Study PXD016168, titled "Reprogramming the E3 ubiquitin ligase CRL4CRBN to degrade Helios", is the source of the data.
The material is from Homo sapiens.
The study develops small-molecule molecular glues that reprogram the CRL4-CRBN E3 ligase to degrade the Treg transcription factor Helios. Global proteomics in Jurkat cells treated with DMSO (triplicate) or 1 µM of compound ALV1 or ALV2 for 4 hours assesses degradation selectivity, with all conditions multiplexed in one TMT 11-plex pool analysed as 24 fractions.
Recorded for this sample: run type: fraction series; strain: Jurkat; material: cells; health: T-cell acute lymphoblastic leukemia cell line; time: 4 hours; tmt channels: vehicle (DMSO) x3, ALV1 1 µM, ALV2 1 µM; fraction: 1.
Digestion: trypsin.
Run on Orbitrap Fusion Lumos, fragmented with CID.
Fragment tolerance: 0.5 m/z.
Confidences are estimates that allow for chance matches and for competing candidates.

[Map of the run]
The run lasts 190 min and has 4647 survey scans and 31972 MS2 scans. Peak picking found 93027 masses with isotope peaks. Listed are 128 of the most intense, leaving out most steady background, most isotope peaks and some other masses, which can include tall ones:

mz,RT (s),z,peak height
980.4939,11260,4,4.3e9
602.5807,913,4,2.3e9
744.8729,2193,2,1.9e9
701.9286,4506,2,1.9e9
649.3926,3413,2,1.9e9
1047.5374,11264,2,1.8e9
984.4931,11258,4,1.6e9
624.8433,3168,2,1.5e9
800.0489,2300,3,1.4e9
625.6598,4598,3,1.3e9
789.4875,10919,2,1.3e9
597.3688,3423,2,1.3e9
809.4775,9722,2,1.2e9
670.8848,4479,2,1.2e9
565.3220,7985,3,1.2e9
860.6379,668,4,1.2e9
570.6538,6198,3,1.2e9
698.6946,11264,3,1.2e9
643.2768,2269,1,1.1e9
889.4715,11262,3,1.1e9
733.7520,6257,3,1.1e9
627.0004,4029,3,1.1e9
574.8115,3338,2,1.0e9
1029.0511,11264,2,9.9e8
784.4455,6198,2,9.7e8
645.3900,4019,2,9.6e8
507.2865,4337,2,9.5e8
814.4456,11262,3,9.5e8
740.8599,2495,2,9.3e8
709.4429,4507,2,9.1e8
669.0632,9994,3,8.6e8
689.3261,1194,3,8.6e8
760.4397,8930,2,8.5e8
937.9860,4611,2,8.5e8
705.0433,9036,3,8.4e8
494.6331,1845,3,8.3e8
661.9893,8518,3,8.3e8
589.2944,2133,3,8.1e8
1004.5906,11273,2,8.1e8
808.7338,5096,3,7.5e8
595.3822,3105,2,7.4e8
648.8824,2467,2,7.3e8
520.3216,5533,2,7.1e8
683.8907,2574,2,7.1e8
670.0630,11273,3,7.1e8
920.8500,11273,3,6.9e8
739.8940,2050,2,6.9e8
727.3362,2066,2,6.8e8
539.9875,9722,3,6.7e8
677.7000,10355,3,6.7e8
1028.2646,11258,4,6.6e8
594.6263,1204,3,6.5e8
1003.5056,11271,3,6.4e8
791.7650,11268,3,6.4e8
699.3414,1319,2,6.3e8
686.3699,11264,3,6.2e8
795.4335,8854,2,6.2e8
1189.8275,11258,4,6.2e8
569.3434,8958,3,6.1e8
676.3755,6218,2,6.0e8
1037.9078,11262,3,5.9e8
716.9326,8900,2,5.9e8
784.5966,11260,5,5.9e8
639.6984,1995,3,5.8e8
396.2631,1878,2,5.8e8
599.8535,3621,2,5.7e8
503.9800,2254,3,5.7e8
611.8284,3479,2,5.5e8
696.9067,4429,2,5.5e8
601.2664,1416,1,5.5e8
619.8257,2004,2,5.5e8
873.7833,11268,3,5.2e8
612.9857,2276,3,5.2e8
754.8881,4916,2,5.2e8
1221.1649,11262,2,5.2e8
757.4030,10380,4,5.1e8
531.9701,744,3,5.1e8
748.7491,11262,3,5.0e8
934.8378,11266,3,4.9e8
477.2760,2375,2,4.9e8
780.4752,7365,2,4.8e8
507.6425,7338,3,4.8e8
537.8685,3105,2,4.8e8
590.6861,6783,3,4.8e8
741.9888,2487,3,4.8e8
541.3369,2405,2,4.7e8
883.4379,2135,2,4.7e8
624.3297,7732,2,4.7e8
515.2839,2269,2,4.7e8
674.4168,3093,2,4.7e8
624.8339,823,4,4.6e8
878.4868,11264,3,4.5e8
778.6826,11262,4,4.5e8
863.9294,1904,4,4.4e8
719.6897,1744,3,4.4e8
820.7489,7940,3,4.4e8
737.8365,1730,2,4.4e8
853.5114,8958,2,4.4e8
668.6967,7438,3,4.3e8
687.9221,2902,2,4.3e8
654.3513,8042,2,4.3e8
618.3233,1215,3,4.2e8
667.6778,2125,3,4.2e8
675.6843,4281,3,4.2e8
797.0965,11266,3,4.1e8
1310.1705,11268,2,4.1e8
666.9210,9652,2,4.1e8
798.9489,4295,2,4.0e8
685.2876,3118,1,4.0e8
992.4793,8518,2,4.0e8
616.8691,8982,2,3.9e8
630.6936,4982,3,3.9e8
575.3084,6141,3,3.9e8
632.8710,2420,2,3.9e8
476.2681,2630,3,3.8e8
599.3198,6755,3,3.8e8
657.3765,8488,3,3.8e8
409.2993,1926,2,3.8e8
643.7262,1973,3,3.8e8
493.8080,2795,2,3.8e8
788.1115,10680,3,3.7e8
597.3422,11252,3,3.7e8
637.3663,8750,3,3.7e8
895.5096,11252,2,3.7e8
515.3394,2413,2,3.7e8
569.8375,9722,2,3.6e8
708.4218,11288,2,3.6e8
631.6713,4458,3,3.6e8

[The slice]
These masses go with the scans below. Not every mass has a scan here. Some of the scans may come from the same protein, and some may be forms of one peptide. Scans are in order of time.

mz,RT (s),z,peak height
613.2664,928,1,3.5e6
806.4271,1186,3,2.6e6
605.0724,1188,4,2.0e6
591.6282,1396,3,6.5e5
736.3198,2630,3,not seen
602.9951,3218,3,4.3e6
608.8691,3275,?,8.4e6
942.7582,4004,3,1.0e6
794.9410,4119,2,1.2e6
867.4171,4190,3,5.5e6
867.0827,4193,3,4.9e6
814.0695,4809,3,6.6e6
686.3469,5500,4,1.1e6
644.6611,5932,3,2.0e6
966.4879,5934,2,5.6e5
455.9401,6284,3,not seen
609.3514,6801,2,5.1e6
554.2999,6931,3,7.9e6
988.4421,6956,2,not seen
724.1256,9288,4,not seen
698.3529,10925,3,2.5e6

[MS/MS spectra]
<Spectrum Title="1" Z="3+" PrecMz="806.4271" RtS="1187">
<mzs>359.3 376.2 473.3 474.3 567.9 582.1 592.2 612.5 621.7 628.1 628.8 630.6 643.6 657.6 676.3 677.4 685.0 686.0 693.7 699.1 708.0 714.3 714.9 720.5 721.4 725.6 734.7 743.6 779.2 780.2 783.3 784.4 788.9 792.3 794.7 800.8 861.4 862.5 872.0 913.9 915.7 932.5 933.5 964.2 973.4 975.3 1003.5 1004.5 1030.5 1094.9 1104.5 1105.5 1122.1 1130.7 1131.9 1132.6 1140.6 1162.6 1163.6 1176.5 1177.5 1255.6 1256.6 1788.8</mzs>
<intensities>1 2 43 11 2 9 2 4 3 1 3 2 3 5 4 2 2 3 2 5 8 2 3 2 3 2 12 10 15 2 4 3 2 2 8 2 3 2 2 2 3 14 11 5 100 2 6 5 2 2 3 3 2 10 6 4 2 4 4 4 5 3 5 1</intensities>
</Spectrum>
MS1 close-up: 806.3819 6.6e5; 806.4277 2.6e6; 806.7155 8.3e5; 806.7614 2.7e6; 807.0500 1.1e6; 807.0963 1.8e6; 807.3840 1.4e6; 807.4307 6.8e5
Proposed peptide: [TMT6plex]-ETSEEK[TMT6plex]PPAEGSEDPK[TMT6plex] (confident)
Protein: Testis-expressed protein 2 (TEX2, Q8IWB9)
Labelled peaks:
y(1) 376.2
y(2) 473.3
y(2) isotope 474.3
b(6)++ 582.1
b(7)++ 630.6
b(4) 676.3
b(4) isotope 677.4
b(10)++ 779.2
y(6) 861.4
b(13)++ 915.7
b(14)++ 973.4
y(9)-H2O 1140.6
b(6) 1162.6
b(6) isotope 1163.6
y(10) 1255.6

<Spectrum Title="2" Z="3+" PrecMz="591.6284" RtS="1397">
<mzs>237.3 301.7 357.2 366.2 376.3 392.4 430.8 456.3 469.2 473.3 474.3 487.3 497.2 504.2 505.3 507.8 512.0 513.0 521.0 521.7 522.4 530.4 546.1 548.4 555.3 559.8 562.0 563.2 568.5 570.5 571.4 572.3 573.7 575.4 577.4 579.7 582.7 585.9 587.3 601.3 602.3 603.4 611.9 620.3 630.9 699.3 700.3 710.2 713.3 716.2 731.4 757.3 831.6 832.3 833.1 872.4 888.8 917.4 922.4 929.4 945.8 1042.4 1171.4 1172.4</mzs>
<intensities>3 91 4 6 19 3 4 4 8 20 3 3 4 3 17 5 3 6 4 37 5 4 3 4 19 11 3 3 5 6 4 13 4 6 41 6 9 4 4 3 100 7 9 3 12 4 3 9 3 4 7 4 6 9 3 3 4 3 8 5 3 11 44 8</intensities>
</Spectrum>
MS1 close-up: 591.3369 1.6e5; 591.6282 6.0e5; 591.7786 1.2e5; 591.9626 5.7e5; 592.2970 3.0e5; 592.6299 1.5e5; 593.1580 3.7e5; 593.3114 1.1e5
Proposed peptide: RPDQMEDGLEPEK[TMT6plex] (confident)
Protein: Kinesin-like protein KIFC1 (KIFC1, Q9BW19)
Labelled peaks:
y(3)++ 301.7
y(4)++ 366.2
y(1) 376.3
a(4) 469.2
y(2)-H2O 487.3
b(4) 497.2
y(2) 505.3
b(9)++ 521.7
b(10)-H2O++ 577.4
y(3) 602.3
y(3) isotope 603.4
b(12)++ 699.3
y(4)-H2O 713.3
y(4) 731.4
b(6) 757.3
b(7) 872.4
b(8) 929.4
b(9) 1042.4
b(10) 1171.4
b(10) isotope 1172.4

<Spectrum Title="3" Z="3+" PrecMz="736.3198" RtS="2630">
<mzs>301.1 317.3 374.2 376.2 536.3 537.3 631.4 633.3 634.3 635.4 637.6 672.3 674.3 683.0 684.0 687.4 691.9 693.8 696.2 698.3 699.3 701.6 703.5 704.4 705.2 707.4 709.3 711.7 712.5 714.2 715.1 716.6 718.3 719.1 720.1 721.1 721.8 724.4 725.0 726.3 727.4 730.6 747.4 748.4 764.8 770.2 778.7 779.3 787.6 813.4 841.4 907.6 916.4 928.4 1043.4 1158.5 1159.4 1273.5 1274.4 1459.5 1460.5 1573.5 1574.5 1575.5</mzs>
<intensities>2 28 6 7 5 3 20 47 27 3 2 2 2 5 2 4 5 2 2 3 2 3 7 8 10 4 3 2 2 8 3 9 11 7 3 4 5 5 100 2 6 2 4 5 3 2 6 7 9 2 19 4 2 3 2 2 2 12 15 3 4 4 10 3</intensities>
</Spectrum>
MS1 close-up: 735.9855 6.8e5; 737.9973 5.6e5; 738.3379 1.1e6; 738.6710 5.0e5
Proposed peptide: not identified

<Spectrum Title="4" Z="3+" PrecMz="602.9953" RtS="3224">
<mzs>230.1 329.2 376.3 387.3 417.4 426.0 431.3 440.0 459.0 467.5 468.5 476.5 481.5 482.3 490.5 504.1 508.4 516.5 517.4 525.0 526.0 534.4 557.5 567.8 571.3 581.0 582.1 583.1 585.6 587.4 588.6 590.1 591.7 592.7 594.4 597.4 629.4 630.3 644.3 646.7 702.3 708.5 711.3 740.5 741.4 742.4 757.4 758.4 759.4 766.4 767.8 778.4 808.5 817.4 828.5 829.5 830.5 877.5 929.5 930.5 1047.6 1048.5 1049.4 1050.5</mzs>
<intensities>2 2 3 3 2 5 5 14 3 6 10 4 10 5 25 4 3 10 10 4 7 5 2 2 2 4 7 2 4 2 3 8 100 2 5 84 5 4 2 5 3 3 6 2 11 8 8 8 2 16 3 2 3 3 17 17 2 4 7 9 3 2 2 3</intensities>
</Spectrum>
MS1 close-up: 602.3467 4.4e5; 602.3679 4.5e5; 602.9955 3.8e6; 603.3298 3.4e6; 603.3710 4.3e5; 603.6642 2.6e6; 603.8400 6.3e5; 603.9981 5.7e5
Proposed peptide: [TMT6plex]-YYANHTAQIEIVR (confident)
Protein: Inositol 1,4,5-trisphosphate-gated calcium channel ITPR2 (ITPR2, Q14571)
Labelled peaks:
y(3) 387.3
b(5)++ 440.0
b(6)-H2O++ 481.5
b(6)++ 490.5
prec-H2O+++ 597.4
y(5) 629.4
b(4) 741.4
y(6) 757.4
b(11)-H2O++ 758.4
y(7) 828.5
y(8) 929.5
b(7) 1050.5

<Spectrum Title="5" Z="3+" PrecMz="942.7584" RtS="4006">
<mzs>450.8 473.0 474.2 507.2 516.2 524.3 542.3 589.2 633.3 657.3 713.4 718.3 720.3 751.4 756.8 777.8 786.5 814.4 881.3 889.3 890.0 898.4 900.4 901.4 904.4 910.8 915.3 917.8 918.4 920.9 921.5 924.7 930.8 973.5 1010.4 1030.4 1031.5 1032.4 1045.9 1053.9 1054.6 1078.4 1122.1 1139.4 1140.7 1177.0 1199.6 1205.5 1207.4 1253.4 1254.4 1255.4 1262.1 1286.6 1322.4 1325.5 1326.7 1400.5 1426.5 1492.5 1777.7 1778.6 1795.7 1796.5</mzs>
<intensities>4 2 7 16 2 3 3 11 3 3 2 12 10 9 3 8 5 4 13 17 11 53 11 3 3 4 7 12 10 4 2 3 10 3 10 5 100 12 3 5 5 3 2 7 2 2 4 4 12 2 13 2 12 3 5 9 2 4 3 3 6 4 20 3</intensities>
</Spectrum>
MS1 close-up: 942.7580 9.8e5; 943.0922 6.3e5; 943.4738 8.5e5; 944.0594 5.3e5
Proposed peptide: [TMT6plex]-ENC[Carbamidomethyl]SPTIPASNTADEEYEDGIER (confident)
Protein: Inositol 1,4,5-trisphosphate-gated calcium channel ITPR2 (ITPR2, Q14571)
Labelled peaks:
y(4) 474.2
y(5) 589.2
b(3) 633.3
y(6) 718.3
b(4) 720.3
b(12)++ 751.4
b(13)-H2O++ 777.8
y(14)++ 814.4
y(7) 881.3
y(16)-H2O++ 889.3
y(16)++ 898.4
b(6)-H2O 900.4
b(6) 918.4
b(16)++ 973.5
y(8) 1010.4
b(7) 1031.5
b(7) isotope 1032.4
y(19)++ 1053.9
y(9) 1139.4
b(19)++ 1177.0
b(9) 1199.6
b(20)++ 1205.5
y(10) 1254.4
y(10) isotope 1255.4
b(21)++ 1262.1
b(10) 1286.6
y(11) 1325.5
b(11) 1400.5
y(12) 1426.5
y(16)-H2O 1777.7
y(16)-H2O isotope 1778.6
y(16) 1795.7
y(16) isotope 1796.5

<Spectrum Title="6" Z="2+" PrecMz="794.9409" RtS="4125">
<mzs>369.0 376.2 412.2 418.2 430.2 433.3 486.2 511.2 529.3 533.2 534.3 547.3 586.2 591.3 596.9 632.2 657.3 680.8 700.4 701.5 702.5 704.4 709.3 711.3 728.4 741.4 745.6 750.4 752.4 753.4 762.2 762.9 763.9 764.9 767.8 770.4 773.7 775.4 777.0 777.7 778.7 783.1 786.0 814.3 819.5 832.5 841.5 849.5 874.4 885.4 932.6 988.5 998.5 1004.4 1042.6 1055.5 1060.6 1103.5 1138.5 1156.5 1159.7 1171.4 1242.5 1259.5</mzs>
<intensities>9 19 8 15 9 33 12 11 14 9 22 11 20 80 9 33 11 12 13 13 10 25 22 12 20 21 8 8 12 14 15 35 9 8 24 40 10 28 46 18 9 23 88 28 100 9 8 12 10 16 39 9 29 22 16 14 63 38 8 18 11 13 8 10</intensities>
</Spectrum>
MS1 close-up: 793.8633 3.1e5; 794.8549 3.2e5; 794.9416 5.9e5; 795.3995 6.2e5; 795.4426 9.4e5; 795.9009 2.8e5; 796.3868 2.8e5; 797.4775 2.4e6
Proposed peptide: VNDTVQIDLGTGK[TMT6plex] (confident)
Protein: Small ribosomal subunit protein eS4, Y isoform 1 (RPS4Y1, P22090) (or a close relative)
Labelled peaks:
y(1) 376.2
b(4)-H2O 412.2
b(4) 430.2
y(2) 433.3
b(5)-H2O 511.2
b(5) 529.3
y(3) 534.3
y(4) 591.3
b(6) 657.3
y(5) 704.4
y(12)++ 745.6
b(7)-H2O 752.4
b(7)-NH3 753.4
b(7) 770.4
prec-H2O++ 786.0
y(6) 819.5
b(8) 885.4
y(7) 932.6
b(9) 998.5
y(8)-H2O 1042.6
b(10) 1055.5
y(8) 1060.6
b(11)-H2O 1138.5
b(11) 1156.5
y(9) 1159.7

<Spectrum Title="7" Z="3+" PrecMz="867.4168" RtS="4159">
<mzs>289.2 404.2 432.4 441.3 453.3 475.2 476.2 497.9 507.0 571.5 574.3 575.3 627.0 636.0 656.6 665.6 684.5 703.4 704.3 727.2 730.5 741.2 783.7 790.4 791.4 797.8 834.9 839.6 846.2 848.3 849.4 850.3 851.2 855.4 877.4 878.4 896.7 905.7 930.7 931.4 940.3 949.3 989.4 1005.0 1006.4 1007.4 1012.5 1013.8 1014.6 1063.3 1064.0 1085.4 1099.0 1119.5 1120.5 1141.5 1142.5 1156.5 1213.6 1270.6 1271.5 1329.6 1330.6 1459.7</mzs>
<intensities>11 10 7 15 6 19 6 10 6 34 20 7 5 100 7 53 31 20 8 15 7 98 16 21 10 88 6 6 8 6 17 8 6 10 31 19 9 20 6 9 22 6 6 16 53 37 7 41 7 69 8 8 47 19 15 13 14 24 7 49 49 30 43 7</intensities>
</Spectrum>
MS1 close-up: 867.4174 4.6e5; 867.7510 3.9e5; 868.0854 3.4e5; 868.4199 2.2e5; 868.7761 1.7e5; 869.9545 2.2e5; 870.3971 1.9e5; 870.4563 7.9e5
Proposed peptide: [TMT6plex]-GHDEGSSLEEPLIESSEVADNR at M+1 (confident)
Protein: Zinc finger protein Helios (IKZF2, Q9UKS7)
Labelled peaks:
y(2) 289.2
y(3) 404.2
b(7)-H2O++ 441.3
y(4) 475.2
y(4) isotope 476.2
b(8)++ 507.0
b(9)++ 571.5
y(5) 574.3
y(5) isotope 575.3
b(10)++ 636.0
y(12)++ 665.6
b(11)++ 684.5
y(6) 703.4
y(6) isotope 704.3
b(12)++ 741.2
y(7) 790.4
y(7) isotope 791.4
b(13)++ 797.8
y(8) 877.4
y(8) isotope 878.4
b(15)-H2O++ 896.7
b(15)++ 905.7
y(9)-NH3 989.4
y(9) 1006.4
y(9) isotope 1007.4
b(8) 1012.5
b(17)++ 1013.8
b(18)++ 1063.3
b(19)++ 1099.0
y(10) 1119.5
y(10) isotope 1120.5
b(9) 1141.5
b(10) 1270.6
b(10) isotope 1271.5
y(12) 1329.6

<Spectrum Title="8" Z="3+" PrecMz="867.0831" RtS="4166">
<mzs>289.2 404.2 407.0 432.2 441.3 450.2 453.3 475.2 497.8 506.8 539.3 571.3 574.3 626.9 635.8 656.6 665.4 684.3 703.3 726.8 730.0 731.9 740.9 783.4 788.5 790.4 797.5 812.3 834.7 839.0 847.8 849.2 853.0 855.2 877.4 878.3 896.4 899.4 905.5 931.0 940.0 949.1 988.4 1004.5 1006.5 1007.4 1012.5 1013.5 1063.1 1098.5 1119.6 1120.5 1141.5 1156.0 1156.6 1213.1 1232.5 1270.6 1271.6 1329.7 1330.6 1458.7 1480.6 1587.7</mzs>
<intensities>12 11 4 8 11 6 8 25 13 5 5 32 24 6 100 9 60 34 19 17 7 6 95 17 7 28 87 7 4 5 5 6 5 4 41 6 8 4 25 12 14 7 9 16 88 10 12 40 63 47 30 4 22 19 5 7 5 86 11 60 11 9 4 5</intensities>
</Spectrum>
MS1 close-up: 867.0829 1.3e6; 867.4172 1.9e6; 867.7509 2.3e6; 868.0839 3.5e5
Proposed peptide: [TMT6plex]-GHDEGSSLEEPLIESSEVADNR (confident)
Protein: Zinc finger protein Helios (IKZF2, Q9UKS7)
Labelled peaks:
y(2) 289.2
y(3) 404.2
b(6)++ 407.0
b(7)-H2O++ 441.3
b(7)++ 450.2
y(4) 475.2
b(8)-H2O++ 497.8
b(8)++ 506.8
b(3) 539.3
b(9)++ 571.3
y(5) 574.3
b(10)++ 635.8
y(12)-H2O++ 656.6
y(12)++ 665.4
b(11)++ 684.3
y(6) 703.3
y(13)++ 730.0
b(12)-H2O++ 731.9
b(12)++ 740.9
b(13)-H2O++ 788.5
y(7) 790.4
b(13)++ 797.5
b(6) 812.3
b(14)-H2O++ 853.0
y(8) 877.4
y(8) isotope 878.3
b(15)-H2O++ 896.4
b(7) 899.4
b(15)++ 905.5
b(16)-H2O++ 940.0
b(16)++ 949.1
y(9)-H2O 988.4
b(17)-H2O++ 1004.5
y(9) 1006.5
y(9) isotope 1007.4
b(8) 1012.5
b(17)++ 1013.5
b(18)++ 1063.1
b(19)++ 1098.5
y(10) 1119.6
y(10) isotope 1120.5
b(9) 1141.5
b(20)++ 1156.0
b(21)++ 1213.1
y(11) 1232.5
b(10) 1270.6
b(10) isotope 1271.6
y(12) 1329.7
y(12) isotope 1330.6
y(13) 1458.7
b(12) 1480.6
y(14) 1587.7

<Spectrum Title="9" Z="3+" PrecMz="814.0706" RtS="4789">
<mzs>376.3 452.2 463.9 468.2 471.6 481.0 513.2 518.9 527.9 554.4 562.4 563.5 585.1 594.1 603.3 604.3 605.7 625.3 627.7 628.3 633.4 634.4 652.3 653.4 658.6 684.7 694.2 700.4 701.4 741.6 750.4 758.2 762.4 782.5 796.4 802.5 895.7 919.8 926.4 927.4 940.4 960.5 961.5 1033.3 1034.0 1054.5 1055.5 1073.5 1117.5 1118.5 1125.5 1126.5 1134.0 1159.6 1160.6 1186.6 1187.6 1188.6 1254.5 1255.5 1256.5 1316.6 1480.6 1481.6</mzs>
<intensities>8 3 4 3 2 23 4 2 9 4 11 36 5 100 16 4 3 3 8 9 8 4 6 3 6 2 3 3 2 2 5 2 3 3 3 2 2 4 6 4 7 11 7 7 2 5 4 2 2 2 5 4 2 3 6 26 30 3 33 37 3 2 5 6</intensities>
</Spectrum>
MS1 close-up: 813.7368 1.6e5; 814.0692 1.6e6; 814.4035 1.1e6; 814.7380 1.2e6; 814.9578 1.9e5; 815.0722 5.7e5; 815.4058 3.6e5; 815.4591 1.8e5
Proposed peptide: [TMT6plex]-EDEPPEQAEPEPTEAWK[TMT6plex] (confident)
Protein: Protein 4.1 (EPB41, P11171)
Labelled peaks:
y(1) 376.3
y(6)++ 481.0
b(7)++ 527.9
y(2) 562.4
b(8)++ 563.5
y(8)++ 594.1
b(3) 603.3
b(3) isotope 604.3
y(3) 633.4
y(3) isotope 634.4
b(4) 700.4
b(4) isotope 701.4
y(4) 762.4
b(6) 926.4
b(6) isotope 927.4
y(6) 960.5
y(6) isotope 961.5
b(7) 1054.5
b(7) isotope 1055.5
b(8) 1125.5
b(8) isotope 1126.5
y(8) 1186.6
b(9) 1254.5
b(11) 1480.6

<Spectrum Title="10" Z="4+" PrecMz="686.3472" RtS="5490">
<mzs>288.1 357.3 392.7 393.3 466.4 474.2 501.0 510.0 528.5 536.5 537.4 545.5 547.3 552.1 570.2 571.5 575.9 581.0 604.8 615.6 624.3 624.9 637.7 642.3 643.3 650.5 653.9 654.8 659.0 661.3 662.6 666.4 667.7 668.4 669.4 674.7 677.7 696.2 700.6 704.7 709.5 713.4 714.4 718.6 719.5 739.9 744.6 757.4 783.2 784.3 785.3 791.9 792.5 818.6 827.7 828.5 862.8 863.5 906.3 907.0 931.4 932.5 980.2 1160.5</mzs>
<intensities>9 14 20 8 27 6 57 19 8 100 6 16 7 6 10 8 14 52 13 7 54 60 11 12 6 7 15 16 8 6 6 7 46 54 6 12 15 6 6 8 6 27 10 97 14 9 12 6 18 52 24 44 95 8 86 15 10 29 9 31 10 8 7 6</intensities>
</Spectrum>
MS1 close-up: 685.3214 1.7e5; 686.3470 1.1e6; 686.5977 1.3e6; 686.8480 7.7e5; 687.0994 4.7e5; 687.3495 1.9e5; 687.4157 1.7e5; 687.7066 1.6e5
Proposed peptide: [TMT6plex]-EDPAAAFSAAFTSPGSHHANGNK[TMT6plex] (confident)
Protein: Vasculin-like protein 1 (GPBP1L1, Q9HC44)
Labelled peaks:
b(7)++ 466.4
b(2) 474.2
y(13)+++ 528.5
b(9)++ 545.5
y(14)+++ 552.1
y(9)++ or y(15)+++ 575.9
b(10)++ 581.0
y(16)+++ 604.8
b(4)-H2O or y(10)++ 624.3
b(4) 642.3
y(17)+++ 653.9
b(11)++ 654.8
y(11)-H2O++ 659.0
y(4) 661.3
y(11)++ 667.7
y(18)+++ 677.7
b(12)++ 704.7
y(12)-H2O++ 709.5
b(5) 713.4
b(5) isotope 714.4
y(12)++ 718.6
b(6) 784.3
b(6) isotope 785.3
y(13)++ 791.9
y(14)-H2O++ 818.6
y(14)++ 827.7
y(15)++ 862.8
y(16)++ 906.3
b(7) 931.4
b(7) isotope 932.5
y(17)++ 980.2
b(10) 1160.5

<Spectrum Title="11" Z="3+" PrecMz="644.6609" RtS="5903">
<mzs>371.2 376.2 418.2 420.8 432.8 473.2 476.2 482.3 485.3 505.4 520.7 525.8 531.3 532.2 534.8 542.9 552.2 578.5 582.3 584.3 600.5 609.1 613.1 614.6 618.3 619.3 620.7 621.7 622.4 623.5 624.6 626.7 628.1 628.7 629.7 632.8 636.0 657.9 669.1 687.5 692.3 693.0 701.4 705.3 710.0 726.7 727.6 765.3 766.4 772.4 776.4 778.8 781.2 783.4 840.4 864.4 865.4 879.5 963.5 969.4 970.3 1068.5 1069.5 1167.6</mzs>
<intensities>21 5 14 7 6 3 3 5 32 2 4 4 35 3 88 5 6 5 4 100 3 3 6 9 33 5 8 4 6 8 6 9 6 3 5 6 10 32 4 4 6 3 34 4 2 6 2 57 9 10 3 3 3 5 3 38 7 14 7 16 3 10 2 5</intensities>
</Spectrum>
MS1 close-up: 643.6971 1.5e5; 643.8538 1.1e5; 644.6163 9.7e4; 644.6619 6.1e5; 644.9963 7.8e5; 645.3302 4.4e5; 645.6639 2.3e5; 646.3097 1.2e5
Proposed peptide: [TMT6plex]-GMPPGGGGEVVFSC[Carbamidomethyl]PVR (confident)
Protein: RNA 3'-terminal phosphate cyclase-like protein (RCL1, Q9Y2P8)
Labelled peaks:
y(3) 371.2
b(2) 418.2
b(8)++ 420.8
y(8)++ 482.3
b(9)++ 485.3
y(4) 531.3
y(4) isotope 532.2
b(10)++ 534.8
b(11)++ 584.3
y(5) 618.3
y(5) isotope 619.3
b(12)++ 657.9
b(13)++ 701.4
y(6) 765.3
y(6) isotope 766.4
b(14)-H2O++ 772.4
b(7) 783.4
b(8) 840.4
y(7) 864.4
y(7) isotope 865.4
b(16)++ 879.5
y(8) 963.5
b(9) 969.4
b(9) isotope 970.3
b(10) 1068.5
b(10) isotope 1069.5
b(11) 1167.6

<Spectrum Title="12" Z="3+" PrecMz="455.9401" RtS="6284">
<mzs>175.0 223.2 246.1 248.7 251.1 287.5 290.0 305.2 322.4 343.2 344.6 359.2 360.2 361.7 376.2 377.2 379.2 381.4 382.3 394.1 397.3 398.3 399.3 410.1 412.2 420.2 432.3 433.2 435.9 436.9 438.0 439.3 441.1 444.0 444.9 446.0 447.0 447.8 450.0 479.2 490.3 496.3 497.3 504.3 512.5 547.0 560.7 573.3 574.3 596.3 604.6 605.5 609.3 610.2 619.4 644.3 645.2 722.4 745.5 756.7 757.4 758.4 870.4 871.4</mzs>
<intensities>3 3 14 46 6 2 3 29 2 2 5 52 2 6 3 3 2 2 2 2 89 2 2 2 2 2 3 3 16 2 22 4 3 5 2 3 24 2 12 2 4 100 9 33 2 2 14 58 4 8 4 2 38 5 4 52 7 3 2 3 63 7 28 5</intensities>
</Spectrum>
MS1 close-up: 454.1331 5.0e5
Proposed peptide: [TMT6plex]-EVDALLHLAR (confident)
Protein: Kinesin-like protein KIFC1 (KIFC1, Q9BW19)
Labelled peaks:
y(1) 175.0
y(2) 246.1
y(4)++ 248.7
y(5)++ 305.2
y(3) or b(1) 359.2
y(6)++ 361.7
b(5)++ 379.2
y(7)++ 397.3
b(6)++ 435.9
prec-H2O+++ 450.0
y(4)-NH3 479.2
y(4) 496.3
y(4) isotope 497.3
y(9)++ or b(7)++ 504.3
b(8)++ 560.7
b(3) 573.3
b(3) isotope 574.3
b(9)++ 596.3
y(5) 609.3
y(5) isotope 610.2
b(4) 644.3
b(4) isotope 645.2
y(6) 722.4
b(5) 757.4
b(5) isotope 758.4
b(6) 870.4
b(6) isotope 871.4

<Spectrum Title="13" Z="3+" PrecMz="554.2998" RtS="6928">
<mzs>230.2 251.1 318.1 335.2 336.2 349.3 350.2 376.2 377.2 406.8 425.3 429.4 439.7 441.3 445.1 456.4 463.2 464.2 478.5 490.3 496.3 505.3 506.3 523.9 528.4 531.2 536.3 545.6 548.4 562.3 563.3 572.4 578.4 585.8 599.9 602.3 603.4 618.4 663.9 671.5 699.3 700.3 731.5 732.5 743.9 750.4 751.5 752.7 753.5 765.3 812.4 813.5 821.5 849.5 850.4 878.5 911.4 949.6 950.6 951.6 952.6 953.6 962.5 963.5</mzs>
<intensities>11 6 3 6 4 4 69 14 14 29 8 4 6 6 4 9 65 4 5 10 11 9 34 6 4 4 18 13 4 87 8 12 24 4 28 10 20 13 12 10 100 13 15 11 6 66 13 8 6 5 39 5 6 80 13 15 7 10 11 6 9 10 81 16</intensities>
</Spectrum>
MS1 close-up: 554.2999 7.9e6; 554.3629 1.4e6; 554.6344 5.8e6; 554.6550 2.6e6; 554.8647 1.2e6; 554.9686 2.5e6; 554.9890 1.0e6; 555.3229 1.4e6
Proposed peptide: [TMT6plex]-FEPFVLHVQC[Carbamidomethyl]R (confident)
Protein: tRNA wybutosine-synthesizing protein 3 homolog (TYW3, Q6IPR3)
Labelled peaks:
y(2)-NH3 318.1
y(2) 335.2
a(1) 349.3
y(5)++ 350.2
y(6)++ 406.8
b(5)++ 425.3
y(3)-H2O 445.1
y(7)++ 456.4
y(3) 463.2
y(3) isotope 464.2
b(2) 506.3
y(4) 562.3
y(4) isotope 563.3
y(9)++ 578.4
b(8)++ 599.9
b(3) 603.4
b(9)++ 663.9
y(5) 699.3
y(5) isotope 700.3
b(10)++ 743.9
b(4) 750.4
b(4) isotope 751.5
y(6) 812.4
y(6) isotope 813.5
b(5) 849.5
b(5) isotope 850.4
y(7) 911.4
b(6) 962.5
b(6) isotope 963.5

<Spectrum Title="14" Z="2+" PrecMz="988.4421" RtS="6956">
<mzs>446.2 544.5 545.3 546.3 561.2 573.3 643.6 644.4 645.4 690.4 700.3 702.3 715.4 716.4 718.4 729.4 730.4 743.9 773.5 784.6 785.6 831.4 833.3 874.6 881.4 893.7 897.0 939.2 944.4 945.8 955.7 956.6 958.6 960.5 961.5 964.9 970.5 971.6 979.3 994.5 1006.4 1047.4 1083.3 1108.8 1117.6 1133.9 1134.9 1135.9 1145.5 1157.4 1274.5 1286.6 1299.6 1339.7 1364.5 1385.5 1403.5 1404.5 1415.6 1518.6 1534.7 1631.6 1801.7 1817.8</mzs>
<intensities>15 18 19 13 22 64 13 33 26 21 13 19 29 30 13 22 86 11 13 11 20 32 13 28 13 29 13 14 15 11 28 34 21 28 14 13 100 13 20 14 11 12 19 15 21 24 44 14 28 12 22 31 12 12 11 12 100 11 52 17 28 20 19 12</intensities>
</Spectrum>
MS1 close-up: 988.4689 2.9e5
Proposed peptide: [TMT6plex]-DLDEEYYEEWAER (confident)
Protein: Phospholipid-transporting ATPase ID (ATP8B2, P98198)
Labelled peaks:
a(3) 545.3
y(4) 561.2
b(3) 573.3
y(5) 690.4
b(4) 702.3
b(5) 831.4
prec-H2O++ 979.3
b(6) 994.5
y(8) 1145.5
b(7) 1157.4
y(9) 1274.5
b(8) 1286.6
y(10)-H2O 1385.5
y(10) 1403.5
y(10) isotope 1404.5
b(9) 1415.6
y(11) 1518.6
y(12) 1631.6
b(12) 1801.7

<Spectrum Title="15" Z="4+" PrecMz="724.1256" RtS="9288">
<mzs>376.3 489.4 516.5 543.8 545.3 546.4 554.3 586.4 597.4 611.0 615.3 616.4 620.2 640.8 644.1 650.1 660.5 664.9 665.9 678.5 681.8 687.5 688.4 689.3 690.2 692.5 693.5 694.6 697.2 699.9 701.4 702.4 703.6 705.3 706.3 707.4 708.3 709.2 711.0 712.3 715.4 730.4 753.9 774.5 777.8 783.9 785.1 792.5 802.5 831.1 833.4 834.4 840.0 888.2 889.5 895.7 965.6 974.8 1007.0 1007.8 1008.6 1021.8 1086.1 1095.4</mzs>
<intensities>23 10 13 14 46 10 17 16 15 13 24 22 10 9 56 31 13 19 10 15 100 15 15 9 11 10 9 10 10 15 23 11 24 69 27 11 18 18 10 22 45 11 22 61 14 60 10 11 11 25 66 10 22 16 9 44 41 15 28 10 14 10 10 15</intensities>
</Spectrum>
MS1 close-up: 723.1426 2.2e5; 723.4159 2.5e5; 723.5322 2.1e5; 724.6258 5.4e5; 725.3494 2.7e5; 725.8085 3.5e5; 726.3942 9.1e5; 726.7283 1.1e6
Proposed peptide: [TMT6plex]-TM[Oxidation]HHLLLEVEVIEGTLQC[Carbamidomethyl]PESGR (confident)
Protein: Multifunctional methyltransferase subunit TRM112-like protein (TRMT112, Q9UI30)
Labelled peaks:
y(5) 545.3
y(5) isotope 546.4
b(8)++ 611.0
b(3) 615.3
b(15)+++ 650.1
b(9)++ 660.5
y(6) 705.3
y(6) isotope 706.3
b(11)++ 774.5
b(18)+++ 783.9
b(12)++ 831.1
y(7) 833.4
y(7) isotope 834.4
b(13)++ 895.7
b(15)-H2O++ 965.6
b(15)++ 974.8
b(17)++ 1095.4

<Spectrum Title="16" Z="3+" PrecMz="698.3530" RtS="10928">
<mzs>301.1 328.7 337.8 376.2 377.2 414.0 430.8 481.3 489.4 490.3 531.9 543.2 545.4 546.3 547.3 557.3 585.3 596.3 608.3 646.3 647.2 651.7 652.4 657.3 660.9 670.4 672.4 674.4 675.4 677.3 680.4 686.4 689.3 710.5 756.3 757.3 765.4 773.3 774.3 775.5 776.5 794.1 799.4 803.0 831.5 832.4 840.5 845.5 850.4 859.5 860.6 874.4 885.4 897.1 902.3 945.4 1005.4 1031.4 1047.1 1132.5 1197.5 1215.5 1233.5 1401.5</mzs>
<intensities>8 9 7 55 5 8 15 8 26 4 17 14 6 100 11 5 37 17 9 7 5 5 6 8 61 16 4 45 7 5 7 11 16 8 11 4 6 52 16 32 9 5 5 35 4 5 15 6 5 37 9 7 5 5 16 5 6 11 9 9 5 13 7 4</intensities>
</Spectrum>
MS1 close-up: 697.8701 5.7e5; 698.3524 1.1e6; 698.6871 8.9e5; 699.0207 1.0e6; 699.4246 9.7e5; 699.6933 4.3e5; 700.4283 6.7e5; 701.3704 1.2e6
Proposed peptide: NDALEMVEETTWQGLK[TMT6plex] (confident)
Protein: Very long-chain specific acyl-CoA dehydrogenase, mitochondrial (ACADVL, P49748)
Labelled peaks:
b(3) 301.1
y(1) 376.2
y(1) isotope 377.2
b(4) 414.0
y(5)++ 430.8
y(6)++ 481.3
y(2) 489.4
y(2) isotope 490.3
y(7)++ 531.9
b(5) 543.2
y(3) 546.3
y(3) isotope 547.3
y(8)++ 596.3
b(11)-H2O++ 608.3
y(9)++ 660.9
y(4) 674.4
y(4) isotope 675.4
b(7)-NH3 756.3
b(7)-NH3 isotope 757.3
b(13)-H2O++ 765.4
b(7) 773.3
b(14)++ 803.0
y(12)-H2O++ 831.5
y(12)++ 840.5
b(15)-H2O++ 850.4
b(15)++ 859.5
b(8)-NH3 885.4
y(13)++ 897.1
b(8) 902.3
b(9) 1031.4
b(10) 1132.5
b(11)-H2O 1215.5
b(11) 1233.5
b(12)-H2O 1401.5

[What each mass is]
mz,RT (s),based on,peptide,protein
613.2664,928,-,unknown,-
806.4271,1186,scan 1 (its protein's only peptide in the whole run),[TMT6plex]-ETSEEK[TMT6plex]PPAEGSEDPK[TMT6plex],TEX2 (rests on one peptide)
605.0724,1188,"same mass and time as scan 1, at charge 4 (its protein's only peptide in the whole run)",[TMT6plex]-ETSEEK[TMT6plex]PPAEGSEDPK[TMT6plex],TEX2 (rests on one peptide)
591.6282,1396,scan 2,RPDQMEDGLEPEK[TMT6plex],KIFC1
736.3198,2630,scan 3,unknown,-
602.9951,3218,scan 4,[TMT6plex]-YYANHTAQIEIVR,ITPR2
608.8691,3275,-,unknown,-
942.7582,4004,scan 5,[TMT6plex]-ENC[Carbamidomethyl]SPTIPASNTADEEYEDGIER,ITPR2
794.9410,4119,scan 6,VNDTVQIDLGTGK[TMT6plex],RPS4Y1 (or a close relative)
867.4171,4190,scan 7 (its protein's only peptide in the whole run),[TMT6plex]-GHDEGSSLEEPLIESSEVADNR at M+1,IKZF2 (rests on one peptide)
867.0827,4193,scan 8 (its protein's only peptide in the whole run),[TMT6plex]-GHDEGSSLEEPLIESSEVADNR,IKZF2 (rests on one peptide)
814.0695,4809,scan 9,[TMT6plex]-EDEPPEQAEPEPTEAWK[TMT6plex],EPB41
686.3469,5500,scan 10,[TMT6plex]-EDPAAAFSAAFTSPGSHHANGNK[TMT6plex],GPBP1L1
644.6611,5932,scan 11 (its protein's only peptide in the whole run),[TMT6plex]-GMPPGGGGEVVFSC[Carbamidomethyl]PVR,RCL1 (rests on one peptide)
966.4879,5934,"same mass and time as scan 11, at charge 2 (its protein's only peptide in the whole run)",[TMT6plex]-GMPPGGGGEVVFSC[Carbamidomethyl]PVR,RCL1 (rests on one peptide)
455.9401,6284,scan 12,[TMT6plex]-EVDALLHLAR,KIFC1
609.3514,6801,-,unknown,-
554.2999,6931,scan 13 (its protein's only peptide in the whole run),[TMT6plex]-FEPFVLHVQC[Carbamidomethyl]R,TYW3 (rests on one peptide)
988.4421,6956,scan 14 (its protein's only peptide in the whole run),[TMT6plex]-DLDEEYYEEWAER,ATP8B2 (rests on one peptide)
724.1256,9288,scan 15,[TMT6plex]-TM[Oxidation]HHLLLEVEVIEGTLQC[Carbamidomethyl]PESGR,TRMT112
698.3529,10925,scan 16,NDALEMVEETTWQGLK[TMT6plex],ACADVL

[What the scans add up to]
- Scans 2 and 12: 2 peptides of Kinesin-like protein KIFC1 (KIFC1, Q9BW19). These scans cover residues 38-50 and 512-521 of its 673 residues.
- Scans 4 and 5: 2 peptides of Inositol 1,4,5-trisphosphate-gated calcium channel ITPR2 (ITPR2, Q14571). These scans cover residues 2141-2153 and 2455-2477 of its 2701 residues.